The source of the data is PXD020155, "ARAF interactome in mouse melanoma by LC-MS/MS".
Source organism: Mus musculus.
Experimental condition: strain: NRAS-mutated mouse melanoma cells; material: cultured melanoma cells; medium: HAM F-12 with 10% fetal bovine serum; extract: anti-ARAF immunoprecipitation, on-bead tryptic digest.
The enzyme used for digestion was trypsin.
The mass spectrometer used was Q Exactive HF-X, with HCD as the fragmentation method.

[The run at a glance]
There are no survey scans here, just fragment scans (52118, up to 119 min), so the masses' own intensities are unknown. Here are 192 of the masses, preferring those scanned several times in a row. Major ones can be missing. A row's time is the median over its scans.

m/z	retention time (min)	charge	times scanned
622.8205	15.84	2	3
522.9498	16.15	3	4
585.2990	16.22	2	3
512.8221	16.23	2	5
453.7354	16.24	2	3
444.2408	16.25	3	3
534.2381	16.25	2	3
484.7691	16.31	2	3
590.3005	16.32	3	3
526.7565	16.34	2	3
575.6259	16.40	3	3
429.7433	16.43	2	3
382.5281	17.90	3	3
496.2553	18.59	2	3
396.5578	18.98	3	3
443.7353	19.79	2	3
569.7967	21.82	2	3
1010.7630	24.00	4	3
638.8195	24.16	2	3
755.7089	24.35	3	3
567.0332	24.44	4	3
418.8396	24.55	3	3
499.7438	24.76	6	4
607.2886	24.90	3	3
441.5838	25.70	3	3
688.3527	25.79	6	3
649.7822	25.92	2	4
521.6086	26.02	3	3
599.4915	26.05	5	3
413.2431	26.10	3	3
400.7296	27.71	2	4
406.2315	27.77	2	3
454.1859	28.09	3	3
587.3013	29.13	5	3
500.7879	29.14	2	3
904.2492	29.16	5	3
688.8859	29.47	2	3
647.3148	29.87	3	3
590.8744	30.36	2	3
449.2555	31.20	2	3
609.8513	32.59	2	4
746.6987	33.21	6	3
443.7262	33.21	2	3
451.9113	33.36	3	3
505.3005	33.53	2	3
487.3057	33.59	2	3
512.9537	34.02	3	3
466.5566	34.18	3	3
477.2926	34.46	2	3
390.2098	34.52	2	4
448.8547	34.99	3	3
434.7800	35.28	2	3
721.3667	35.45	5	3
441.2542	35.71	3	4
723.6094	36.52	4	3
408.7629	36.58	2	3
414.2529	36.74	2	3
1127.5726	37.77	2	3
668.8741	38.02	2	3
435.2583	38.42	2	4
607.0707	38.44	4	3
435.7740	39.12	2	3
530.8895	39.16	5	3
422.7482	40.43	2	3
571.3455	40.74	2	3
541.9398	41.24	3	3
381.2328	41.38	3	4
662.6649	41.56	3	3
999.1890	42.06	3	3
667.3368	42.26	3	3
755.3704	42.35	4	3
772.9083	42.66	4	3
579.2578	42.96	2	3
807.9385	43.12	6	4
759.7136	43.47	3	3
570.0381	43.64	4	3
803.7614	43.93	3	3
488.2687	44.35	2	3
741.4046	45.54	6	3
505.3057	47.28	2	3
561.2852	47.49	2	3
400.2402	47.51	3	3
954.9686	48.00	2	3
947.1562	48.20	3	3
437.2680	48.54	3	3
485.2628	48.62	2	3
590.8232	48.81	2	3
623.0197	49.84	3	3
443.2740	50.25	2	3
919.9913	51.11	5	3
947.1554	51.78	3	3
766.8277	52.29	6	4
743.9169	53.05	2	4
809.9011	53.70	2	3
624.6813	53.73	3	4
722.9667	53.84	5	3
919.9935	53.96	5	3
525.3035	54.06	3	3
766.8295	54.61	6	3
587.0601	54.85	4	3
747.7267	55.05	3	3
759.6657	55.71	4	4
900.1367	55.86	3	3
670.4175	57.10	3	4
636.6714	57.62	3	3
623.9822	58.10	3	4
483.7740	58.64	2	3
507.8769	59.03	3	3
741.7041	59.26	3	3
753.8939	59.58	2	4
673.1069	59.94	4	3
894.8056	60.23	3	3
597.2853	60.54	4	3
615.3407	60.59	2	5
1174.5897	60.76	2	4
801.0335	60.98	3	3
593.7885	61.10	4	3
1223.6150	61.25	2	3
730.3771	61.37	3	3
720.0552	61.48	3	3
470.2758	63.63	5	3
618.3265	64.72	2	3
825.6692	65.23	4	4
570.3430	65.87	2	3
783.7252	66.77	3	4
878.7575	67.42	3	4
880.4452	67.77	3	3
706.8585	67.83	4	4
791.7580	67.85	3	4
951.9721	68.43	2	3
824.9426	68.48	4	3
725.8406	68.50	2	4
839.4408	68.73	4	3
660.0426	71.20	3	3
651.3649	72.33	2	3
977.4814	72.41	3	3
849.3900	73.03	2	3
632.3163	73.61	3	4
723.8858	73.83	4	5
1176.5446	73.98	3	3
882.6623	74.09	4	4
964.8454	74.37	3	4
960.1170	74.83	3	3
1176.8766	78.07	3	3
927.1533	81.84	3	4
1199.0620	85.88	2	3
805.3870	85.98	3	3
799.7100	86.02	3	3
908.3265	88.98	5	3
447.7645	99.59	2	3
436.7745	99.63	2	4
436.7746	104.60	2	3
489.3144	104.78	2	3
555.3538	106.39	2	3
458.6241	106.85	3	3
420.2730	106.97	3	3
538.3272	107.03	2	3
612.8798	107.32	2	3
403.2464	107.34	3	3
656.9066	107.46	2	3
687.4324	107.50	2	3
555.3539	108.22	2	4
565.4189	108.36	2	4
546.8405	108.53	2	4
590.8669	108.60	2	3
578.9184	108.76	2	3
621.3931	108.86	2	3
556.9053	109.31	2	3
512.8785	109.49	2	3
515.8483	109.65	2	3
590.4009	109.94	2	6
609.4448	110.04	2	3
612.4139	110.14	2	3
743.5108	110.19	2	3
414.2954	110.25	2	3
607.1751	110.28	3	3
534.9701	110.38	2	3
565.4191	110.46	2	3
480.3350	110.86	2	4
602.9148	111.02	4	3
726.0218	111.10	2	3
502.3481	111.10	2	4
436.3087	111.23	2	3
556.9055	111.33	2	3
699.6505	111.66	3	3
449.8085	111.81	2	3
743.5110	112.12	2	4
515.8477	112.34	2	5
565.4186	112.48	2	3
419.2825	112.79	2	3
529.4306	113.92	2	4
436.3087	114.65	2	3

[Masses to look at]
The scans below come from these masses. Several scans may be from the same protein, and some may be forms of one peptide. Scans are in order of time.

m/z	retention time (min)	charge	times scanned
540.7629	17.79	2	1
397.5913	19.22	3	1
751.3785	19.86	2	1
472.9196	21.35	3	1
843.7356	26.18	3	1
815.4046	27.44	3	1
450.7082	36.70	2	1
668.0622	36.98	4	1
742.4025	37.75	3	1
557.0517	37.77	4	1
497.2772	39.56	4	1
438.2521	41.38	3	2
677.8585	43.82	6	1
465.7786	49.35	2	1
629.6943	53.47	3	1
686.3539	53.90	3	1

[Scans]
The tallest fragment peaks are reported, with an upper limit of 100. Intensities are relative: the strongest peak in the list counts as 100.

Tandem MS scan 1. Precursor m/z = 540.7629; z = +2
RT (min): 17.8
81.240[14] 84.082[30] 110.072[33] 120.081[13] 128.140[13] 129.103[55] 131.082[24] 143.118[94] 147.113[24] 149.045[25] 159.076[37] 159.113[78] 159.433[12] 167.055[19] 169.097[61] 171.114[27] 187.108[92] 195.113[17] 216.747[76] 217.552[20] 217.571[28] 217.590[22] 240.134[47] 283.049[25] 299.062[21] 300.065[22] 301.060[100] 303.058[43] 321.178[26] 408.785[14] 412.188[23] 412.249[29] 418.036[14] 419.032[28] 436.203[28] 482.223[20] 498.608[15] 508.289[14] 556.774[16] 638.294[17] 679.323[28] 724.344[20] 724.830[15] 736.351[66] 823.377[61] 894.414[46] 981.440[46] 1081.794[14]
Peaks accounted for: 84.082 imm K-NH3, 129.103 y1-H2O, 131.082 internal SA-CO, 147.113 y1, 159.076 internal SA, 159.113 a2, 169.097 b2-H2O, 187.108 b2, 240.134 b3-H2O, 321.178 y3, 412.188 y9++, 436.203 y4, 482.223 y11-H2O++, 679.323 y7, 736.351 y8, 823.377 y9, 894.414 y10, 981.440 y11
Possible sequences:
1. VSASGGSVDSSK - confident, 99%
Protein: Mediator of RNA polymerase II transcription subunit 1 (Med1, Q925J9)

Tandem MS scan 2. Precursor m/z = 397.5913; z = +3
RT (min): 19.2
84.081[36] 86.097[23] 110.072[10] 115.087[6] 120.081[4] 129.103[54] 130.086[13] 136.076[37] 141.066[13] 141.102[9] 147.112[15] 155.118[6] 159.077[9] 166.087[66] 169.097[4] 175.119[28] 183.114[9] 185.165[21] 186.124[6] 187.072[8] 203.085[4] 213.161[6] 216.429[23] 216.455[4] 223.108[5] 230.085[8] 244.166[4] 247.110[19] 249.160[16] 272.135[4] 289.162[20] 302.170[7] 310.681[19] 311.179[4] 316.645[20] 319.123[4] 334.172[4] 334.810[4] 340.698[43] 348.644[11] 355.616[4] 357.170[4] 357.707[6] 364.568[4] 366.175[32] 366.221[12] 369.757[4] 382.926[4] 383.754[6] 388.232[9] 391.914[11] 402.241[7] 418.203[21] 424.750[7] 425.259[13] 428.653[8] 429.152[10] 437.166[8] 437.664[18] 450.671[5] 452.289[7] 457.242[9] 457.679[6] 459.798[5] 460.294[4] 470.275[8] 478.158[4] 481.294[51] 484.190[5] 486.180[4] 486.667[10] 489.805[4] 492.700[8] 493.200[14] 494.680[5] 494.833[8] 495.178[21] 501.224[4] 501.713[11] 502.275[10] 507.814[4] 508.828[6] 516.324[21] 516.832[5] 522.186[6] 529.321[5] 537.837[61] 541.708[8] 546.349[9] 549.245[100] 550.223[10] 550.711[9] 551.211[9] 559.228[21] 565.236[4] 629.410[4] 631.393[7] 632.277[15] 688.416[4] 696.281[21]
Peaks accounted for: 86.097 imm L/I, 110.072 imm H, 175.119 y1, 185.165 a2, 213.161 b2, 364.568 y8+++, 383.754 b6++, 391.914 p-NH3+++, 424.750 y6-NH3++, 425.259 y3, 452.289 b7++, 481.294 y7-NH3++, 489.805 y7++, 508.828 b8++, 537.837 y8-NH3++, 546.349 y8++
Possible sequences:
1. VLIRQRHIR - probable, 95%
Protein: Small ribosomal subunit protein uS4 (Rps9, Q6ZWN5)
Further peaks fit a co-eluting peptide: VM(+15.99)MEGGR/2 at m/z 398.18, with 247.110 b2, 289.162 y3, 418.203 y4, 549.245 y5, 696.281 y6

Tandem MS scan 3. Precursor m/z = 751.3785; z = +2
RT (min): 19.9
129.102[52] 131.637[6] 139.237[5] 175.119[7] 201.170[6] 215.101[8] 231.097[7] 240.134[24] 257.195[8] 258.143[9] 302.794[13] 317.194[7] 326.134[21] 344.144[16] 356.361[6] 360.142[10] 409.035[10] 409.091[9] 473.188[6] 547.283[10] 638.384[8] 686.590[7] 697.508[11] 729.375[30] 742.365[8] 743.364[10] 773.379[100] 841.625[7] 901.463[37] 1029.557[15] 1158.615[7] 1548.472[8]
Peaks accounted for: 175.119 y1, 215.101 b2, 231.097 internal TE, 240.134 internal EK-H2O, 257.195 internal KK, 258.143 internal EK, 317.194 y3, 326.134 b3-H2O, 344.144 b3, 360.142 internal TEE, 473.188 b4, 547.283 y5, 729.375 b6, 742.365 p-H2O++, 773.379 y7, 901.463 y8, 1029.557 y9, 1158.615 y10
Possible sequences:
1. (+42.01)-ATEEKKPETEAAR - confident, 99%
Protein: WD repeat-containing protein 5 (Wdr5, P61965)

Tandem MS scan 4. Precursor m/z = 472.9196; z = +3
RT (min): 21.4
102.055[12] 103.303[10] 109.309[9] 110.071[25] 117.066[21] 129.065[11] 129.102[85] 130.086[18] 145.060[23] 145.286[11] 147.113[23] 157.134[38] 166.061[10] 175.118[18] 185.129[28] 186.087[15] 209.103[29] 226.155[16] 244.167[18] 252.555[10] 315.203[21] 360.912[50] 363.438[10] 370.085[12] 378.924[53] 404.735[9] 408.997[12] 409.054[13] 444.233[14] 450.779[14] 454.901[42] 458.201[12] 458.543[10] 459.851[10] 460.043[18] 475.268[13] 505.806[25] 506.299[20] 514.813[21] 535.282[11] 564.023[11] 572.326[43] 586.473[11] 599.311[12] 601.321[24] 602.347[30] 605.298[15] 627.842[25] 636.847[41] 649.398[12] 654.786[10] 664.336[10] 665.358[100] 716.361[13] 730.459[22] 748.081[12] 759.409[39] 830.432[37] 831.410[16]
Peaks accounted for: 102.055 imm E, 117.066 a2, 129.102 y1-H2O, 130.086 y1-NH3, 145.060 b2, 147.113 y1, 450.779 y8++, 505.806 y9-H2O++, 506.299 y9-NH3++, 514.813 y9++, 572.326 y10++, 627.842 y11-H2O++, 636.847 y11++, 665.358 y12++, 730.459 y6
Possible sequences:
1. SGEDQGIKGRIEK - confident, 99%
Protein: Death-inducer obliterator 1 (Dido1, Q8C9B9)

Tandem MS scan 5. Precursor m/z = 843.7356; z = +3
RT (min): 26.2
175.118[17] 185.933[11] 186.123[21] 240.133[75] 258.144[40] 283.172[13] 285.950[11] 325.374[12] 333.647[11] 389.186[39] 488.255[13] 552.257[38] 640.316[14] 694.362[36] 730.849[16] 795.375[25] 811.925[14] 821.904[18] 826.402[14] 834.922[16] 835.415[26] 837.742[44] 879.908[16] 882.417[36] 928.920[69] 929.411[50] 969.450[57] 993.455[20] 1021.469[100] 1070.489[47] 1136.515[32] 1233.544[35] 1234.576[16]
Peaks accounted for: 186.123 internal GK, 240.133 b3-H2O, 258.144 b3, 389.186 b4, 488.255 b5, 552.257 y6, 640.316 b13-NH3++, 795.375 y9, 837.742 p-H2O+++, 882.417 y10, 928.920 y19++, 969.450 y11, 1021.469 y21++, 1070.489 y12, 1136.515 y23++, 1233.544 y13
Possible sequences:
1. GTVMVGKPSSHSQYTSSGSVSSSGSK - probable, 90%
Protein: Mediator of RNA polymerase II transcription subunit 1 (Med1, Q925J9)

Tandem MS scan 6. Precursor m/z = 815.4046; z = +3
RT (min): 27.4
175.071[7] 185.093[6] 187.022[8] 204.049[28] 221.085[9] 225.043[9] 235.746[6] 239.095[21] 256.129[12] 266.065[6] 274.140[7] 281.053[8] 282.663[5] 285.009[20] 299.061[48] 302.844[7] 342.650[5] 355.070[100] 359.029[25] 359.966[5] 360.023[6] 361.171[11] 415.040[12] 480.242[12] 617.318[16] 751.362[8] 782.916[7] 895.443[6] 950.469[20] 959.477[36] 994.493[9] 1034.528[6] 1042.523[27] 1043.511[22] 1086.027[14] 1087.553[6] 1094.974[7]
Peaks accounted for: 175.071 b2, 256.129 b3-H2O, 274.140 b3, 361.171 b4, 480.242 y10++, 617.318 y6, 959.477 y10, 1042.523 y22++, 1086.027 y23++
Possible sequences:
1. SSVSPSPAAGRSTQTAPSSAPSTGQK - possible, 60%
Protein: Nuclear pore complex protein Nup214 (Nup214, Q80U93), if the peptide is right

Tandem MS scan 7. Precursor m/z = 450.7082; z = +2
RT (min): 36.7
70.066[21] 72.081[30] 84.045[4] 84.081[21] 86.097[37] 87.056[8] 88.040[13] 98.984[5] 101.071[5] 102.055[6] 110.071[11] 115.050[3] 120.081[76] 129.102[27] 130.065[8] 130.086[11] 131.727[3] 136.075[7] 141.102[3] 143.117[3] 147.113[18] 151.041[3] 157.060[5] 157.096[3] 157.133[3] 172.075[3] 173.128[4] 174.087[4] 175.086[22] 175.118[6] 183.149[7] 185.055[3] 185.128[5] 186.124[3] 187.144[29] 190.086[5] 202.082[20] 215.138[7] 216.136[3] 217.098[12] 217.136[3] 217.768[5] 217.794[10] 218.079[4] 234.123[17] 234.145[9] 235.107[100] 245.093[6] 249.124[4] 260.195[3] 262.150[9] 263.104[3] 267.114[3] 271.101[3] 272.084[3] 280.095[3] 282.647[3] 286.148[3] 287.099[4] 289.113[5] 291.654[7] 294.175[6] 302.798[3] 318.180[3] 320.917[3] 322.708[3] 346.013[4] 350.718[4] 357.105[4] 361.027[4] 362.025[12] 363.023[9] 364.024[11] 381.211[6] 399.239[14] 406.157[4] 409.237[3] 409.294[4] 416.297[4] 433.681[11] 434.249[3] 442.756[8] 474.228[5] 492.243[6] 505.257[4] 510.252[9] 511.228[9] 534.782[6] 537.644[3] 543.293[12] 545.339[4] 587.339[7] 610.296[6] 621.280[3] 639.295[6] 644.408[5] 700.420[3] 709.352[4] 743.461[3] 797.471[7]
Peaks accounted for: 84.045 imm E-H2O, 84.081 imm K-NH3, 87.056 a1, 102.055 imm E, 120.081 imm F, 129.102 y1-H2O, 130.086 y1-NH3, 147.113 y1, 216.136 y2-H2O, 234.123 a2, 234.145 y2, 245.093 b2-NH3, 381.211 y3, 492.243 y4-H2O, 510.252 y4, 621.280 y5-H2O, 639.295 y5
Possible sequences:
1. NFEEFSK - probable, 90%
Protein: Mediator of RNA polymerase II transcription subunit 1 (Med1, Q925J9)

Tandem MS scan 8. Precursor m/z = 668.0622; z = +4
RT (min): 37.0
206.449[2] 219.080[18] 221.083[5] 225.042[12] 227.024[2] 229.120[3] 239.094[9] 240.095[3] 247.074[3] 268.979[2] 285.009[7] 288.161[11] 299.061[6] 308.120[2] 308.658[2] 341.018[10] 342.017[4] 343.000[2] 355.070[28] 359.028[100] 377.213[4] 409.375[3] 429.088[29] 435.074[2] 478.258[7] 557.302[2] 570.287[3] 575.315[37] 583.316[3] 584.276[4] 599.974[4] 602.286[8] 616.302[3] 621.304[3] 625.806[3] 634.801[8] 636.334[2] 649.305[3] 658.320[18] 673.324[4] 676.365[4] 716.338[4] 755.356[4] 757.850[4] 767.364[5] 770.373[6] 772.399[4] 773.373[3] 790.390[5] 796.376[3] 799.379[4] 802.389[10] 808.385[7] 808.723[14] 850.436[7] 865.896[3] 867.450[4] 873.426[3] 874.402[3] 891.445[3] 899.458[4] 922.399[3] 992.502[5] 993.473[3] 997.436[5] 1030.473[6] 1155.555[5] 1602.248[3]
Peaks accounted for: 219.080 a2, 247.074 b2, 288.161 y5++, 377.213 y3, 478.258 y4, 557.302 y5-H2O, 575.315 y5, 676.365 y6, 757.850 b13++, 770.373 y13-NH3++, 772.399 y7-H2O, 773.373 y7-NH3, 790.390 y7, 808.385 y21+++, 808.723 y21+++ iso1, 873.426 y8-H2O, 891.445 y8, 992.502 y9, 997.436 b17++, 1155.555 y10
Possible sequences:
1. DMPTGRQPETYHTYTTNTPTTTR - probable, 90%
Protein: Host cell factor 1 (Hcfc1, Q61191)

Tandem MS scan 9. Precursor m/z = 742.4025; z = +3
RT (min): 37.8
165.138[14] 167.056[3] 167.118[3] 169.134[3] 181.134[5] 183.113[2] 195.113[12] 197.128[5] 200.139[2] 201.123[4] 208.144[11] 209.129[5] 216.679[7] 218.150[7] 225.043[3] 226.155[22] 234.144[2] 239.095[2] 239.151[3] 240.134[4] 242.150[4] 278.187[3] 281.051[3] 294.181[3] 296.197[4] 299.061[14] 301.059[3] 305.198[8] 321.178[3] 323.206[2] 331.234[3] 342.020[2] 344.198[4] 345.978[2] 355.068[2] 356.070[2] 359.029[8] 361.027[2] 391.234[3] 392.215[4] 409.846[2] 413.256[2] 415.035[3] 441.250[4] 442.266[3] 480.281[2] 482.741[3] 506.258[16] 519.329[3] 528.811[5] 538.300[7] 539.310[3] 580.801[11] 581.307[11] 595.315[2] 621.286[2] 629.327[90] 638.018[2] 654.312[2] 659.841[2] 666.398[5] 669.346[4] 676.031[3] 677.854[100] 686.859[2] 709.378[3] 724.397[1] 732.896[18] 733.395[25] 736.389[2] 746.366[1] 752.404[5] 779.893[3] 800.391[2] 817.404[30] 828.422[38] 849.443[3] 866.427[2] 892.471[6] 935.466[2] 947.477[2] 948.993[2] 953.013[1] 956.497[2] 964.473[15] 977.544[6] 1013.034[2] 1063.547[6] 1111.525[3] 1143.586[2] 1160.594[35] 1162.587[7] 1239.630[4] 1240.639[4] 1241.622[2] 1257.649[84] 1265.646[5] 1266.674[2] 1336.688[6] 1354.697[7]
Peaks accounted for: 183.113 b2-H2O, 201.123 b2, 234.144 y2, 296.197 b3-H2O, 321.178 y3, 392.215 y4, 442.266 b4, 528.811 y10++, 677.854 y14-H2O++, 686.859 y14++, 709.378 y21+++, 736.389 p-H2O+++, 779.893 y16++, 828.422 y17++, 892.471 y18++, 953.013 b19++, 956.497 y19++, 1013.034 y20++, 1354.697 y14-H2O
Possible sequences:
1. VTLQKPGESGGDGLRPQIASSK - confident, 99%
Protein: Mediator of RNA polymerase II transcription subunit 1 (Med1, Q925J9)

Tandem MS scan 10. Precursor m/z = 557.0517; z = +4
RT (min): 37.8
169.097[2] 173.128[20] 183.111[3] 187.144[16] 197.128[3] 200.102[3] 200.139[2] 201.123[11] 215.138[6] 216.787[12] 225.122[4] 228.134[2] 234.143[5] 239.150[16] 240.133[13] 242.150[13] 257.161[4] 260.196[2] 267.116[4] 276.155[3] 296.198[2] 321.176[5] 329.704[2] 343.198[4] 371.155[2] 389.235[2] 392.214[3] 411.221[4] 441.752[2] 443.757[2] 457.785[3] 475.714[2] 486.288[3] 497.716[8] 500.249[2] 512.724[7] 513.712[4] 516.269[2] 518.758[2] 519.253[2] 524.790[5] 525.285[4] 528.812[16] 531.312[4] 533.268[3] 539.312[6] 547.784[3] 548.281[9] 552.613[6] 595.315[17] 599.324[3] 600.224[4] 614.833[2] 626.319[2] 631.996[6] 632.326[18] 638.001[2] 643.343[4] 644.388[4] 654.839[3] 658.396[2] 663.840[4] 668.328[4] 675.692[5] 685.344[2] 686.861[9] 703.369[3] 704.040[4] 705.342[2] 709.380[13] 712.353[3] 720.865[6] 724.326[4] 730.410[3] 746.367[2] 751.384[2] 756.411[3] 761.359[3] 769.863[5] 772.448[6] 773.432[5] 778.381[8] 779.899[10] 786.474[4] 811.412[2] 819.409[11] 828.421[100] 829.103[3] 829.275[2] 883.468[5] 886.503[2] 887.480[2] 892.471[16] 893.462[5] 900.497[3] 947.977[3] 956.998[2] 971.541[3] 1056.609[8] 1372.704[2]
The same neutral mass as scan 9, at another charge and at about the same time. Shared peaks include scan 9's y3, y4, y10++, y14++, y16++, y17++, y18++ and y21+++.
Peaks accounted for: 173.128 a2, 183.111 b2-H2O, 187.144 internal TL-CO, 197.128 internal TL-H2O, 201.123 b2, 215.138 internal TL, 234.143 y2, 242.150 internal LQ, 257.161 internal QK, 296.198 b3-H2O, 321.176 y3, 343.198 internal TLQ, 371.155 internal PGES, 392.214 y4, 443.757 y8++, 528.812 y10++, 552.613 y17+++, 595.315 y18+++, 614.833 y12++, 638.001 y19+++, 643.343 y13++, 675.692 y20+++, 686.861 y14++, 709.380 y21+++, 730.410 y7, 751.384 y15++, 779.899 y16++, 819.409 y17-H2O++, 828.421 y17++, 883.468 y18-H2O++, 886.503 y8, 892.471 y18++, 947.977 y19-NH3++, 1056.609 y10, 1372.704 y14
Possible sequences:
1. VTLQKPGESGGDGLRPQIASSK - confident, 99%
Protein: Mediator of RNA polymerase II transcription subunit 1 (Med1, Q925J9)

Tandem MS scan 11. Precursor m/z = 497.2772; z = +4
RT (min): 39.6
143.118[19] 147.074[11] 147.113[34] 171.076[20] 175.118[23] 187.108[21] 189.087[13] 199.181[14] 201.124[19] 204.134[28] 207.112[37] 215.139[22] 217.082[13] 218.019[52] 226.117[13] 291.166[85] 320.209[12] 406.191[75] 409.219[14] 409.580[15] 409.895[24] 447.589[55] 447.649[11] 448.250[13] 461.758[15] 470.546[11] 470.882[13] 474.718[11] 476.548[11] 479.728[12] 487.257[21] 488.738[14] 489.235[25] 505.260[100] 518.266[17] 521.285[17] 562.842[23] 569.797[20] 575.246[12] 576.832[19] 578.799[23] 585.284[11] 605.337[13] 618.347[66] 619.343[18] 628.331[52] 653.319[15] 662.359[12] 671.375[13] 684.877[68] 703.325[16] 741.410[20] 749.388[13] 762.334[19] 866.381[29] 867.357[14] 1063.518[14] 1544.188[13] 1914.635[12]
Peaks accounted for: 147.113 y1, 187.108 y2-NH3, 189.087 a2, 204.134 y2, 217.082 b2, 291.166 y3, 406.191 y4, 487.257 y5-H2O, 505.260 y5, 521.285 b9++, 569.797 b10-H2O++, 575.246 b5, 578.799 b10++, 618.347 y6, 628.331 b11++, 684.877 b12++, 703.325 b6, 741.410 b13++
Possible sequences:
1. TDSRDKPLKDVIIVDSGK - confident, 99%
Protein: Peptidyl-prolyl cis-trans isomerase B (Ppib, P24369)

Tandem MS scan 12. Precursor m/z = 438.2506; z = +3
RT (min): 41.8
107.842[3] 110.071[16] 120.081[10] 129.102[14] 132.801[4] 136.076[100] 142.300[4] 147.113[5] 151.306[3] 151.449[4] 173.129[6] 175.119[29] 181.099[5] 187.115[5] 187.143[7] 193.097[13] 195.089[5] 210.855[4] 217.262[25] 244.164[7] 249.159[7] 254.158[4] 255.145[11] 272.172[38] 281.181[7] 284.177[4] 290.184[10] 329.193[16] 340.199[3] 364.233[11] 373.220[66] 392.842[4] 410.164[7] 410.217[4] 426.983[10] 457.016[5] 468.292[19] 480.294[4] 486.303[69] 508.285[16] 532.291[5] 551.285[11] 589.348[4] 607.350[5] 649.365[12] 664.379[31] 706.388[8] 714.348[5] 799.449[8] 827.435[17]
Peaks accounted for: 110.071 imm H, 136.076 imm Y, 175.119 y1, 187.115 y3++, 195.089 internal HG, 255.145 y2-NH3, 272.172 y2, 364.233 b3, 373.220 y3, 468.292 y4-H2O, 480.294 a5, 486.303 y4, 508.285 b5, 589.348 b6-H2O, 607.350 b6, 649.365 y5, 664.379 b7, 706.388 y6, 799.449 a8, 827.435 b8
Possible sequences:
1. ILHGSVGYLTPR - confident, 99%
Protein: Mediator of RNA polymerase II transcription subunit 1 (Med1, Q925J9)

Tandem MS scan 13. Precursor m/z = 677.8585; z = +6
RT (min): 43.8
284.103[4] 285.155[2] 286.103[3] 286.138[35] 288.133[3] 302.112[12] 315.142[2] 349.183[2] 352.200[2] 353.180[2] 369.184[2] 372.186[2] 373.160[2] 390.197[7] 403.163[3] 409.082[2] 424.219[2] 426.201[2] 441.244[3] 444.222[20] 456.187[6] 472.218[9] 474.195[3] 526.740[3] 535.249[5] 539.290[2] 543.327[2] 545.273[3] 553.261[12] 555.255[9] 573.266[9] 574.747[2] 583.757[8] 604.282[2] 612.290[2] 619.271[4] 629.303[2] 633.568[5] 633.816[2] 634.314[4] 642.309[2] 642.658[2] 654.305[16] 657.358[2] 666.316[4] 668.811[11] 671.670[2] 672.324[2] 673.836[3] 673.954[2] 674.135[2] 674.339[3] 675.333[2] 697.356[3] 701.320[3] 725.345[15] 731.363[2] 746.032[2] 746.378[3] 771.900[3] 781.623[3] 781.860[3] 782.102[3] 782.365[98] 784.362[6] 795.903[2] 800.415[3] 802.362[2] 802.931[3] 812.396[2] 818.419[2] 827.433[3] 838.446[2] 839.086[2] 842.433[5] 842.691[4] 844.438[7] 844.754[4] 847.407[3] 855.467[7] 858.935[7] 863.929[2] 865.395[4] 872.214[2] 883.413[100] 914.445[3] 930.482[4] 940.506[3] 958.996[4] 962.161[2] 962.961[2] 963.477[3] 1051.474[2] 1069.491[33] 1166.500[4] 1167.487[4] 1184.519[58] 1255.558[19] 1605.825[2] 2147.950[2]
Peaks accounted for: 352.200 b3-H2O, 353.180 b3-NH3, 424.219 b4-NH3, 441.244 b4, 539.290 y10++, 697.356 b6, 802.931 y15++, 838.446 y16++, 930.482 y18++, 940.506 y9, 958.996 y19++, 962.161 y28+++, 963.477 b29+++
Possible sequences:
1. QQLAQQPANGAAPLKEDAVSKGPSAPFVSPHSSTRPPPAK - possible, 60%
Protein: 28S rRNA (cytosine-C(5))-methyltransferase (Nop2, Q922K7), if the peptide is right
Further peaks fit a co-eluting peptide: VADWTGATYQDK/2 at m/z 677.82, with 286.138 b3, 390.197 y3, 472.218 b4, 553.261 y4, 573.266 b5, 654.305 y5, 701.320 b7, 725.345 y6, 782.365 y7, 802.362 b8, 883.413 y8, 1069.491 y9, 1184.519 y10, 1255.558 y11

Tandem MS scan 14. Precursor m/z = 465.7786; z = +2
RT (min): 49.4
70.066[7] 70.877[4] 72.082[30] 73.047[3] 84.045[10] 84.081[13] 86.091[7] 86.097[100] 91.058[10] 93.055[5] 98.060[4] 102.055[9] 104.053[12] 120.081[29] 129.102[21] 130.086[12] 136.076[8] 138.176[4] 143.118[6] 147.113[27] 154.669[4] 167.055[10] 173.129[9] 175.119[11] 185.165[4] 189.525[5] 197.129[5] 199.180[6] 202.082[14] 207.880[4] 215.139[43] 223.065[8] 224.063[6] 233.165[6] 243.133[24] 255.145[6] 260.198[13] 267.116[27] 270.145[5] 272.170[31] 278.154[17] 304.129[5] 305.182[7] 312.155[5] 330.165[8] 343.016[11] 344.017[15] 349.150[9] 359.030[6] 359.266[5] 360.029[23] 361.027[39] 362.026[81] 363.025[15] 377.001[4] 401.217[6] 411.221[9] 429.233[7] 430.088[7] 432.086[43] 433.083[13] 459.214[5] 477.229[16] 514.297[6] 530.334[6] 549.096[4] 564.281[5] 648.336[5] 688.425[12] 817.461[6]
Peaks accounted for: nothing assigned
Possible sequences: no reliable match

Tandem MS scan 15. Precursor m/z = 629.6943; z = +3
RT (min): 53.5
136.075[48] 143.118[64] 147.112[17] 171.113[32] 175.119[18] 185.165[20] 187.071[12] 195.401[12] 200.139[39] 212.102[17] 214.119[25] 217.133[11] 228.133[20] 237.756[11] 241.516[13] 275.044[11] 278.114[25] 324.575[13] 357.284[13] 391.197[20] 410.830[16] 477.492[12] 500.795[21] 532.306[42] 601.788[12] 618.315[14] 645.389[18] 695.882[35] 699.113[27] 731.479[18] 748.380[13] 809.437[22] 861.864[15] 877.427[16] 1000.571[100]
Peaks accounted for: 136.075 imm Y, 143.118 a2, 147.112 y1, 171.113 b2, 200.139 internal NL-CO, 214.119 internal VN, 228.133 internal NL, 278.114 internal YN, 391.197 internal NLY, 500.795 y9++, 695.882 y12++, 731.479 y6, 809.437 y14++, 1000.571 y9
Possible sequences:
1. GLVNLYNLPGDNKLKTK - probable, 90%
Protein: Mediator of RNA polymerase II transcription subunit 1 (Med1, Q925J9)

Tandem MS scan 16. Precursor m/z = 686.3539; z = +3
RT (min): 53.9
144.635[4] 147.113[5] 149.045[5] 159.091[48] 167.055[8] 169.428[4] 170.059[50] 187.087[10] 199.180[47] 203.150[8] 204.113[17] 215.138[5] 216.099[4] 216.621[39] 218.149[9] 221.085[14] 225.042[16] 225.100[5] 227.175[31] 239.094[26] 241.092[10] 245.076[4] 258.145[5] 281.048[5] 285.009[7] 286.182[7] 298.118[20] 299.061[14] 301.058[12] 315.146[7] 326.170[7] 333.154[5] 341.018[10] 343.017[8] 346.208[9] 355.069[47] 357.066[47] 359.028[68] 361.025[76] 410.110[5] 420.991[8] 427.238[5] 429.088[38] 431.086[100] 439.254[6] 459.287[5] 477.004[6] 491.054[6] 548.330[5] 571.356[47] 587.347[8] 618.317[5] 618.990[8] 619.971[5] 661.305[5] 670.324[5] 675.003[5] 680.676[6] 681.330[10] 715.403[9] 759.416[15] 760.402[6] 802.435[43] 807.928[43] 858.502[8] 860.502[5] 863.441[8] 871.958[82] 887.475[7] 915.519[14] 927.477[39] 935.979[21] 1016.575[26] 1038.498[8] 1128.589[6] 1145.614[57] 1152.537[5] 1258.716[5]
Peaks accounted for: nothing assigned
Possible sequences: unassigned

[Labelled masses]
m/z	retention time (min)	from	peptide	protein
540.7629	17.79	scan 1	VSASGGSVDSSK	Med1
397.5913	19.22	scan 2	VLIRQRHIR	Rps9
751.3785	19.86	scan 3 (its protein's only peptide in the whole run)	(+42.01)-ATEEKKPETEAAR	Wdr5 (rests on one peptide)
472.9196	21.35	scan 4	SGEDQGIKGRIEK	Dido1
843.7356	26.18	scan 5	GTVMVGKPSSHSQYTSSGSVSSSGSK	Med1
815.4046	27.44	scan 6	SSVSPSPAAGRSTQTAPSSAPSTGQK (uncertain)	Nup214, if the peptide is right
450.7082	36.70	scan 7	NFEEFSK	Med1
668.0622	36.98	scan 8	DMPTGRQPETYHTYTTNTPTTTR	Hcfc1
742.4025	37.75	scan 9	VTLQKPGESGGDGLRPQIASSK	Med1
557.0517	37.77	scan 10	VTLQKPGESGGDGLRPQIASSK	Med1
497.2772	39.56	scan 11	TDSRDKPLKDVIIVDSGK	Ppib
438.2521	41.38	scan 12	ILHGSVGYLTPR	Med1
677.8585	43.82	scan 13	QQLAQQPANGAAPLKEDAVSKGPSAPFVSPHSSTRPPPAK (uncertain)	Nop2, if the peptide is right
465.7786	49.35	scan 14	not assigned	-
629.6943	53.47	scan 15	GLVNLYNLPGDNKLKTK	Med1
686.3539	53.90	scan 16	not assigned	-

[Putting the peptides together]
- Scans 1, 5, 7, 9, 10, 12 and 15: 6 peptides of Mediator of RNA polymerase II transcription subunit 1 (Med1, Q925J9). These scans cover residues 146-152, 156-172, 203-214, 1070-1095, 1367-1378 and 1410-1431 of its 1575 residues.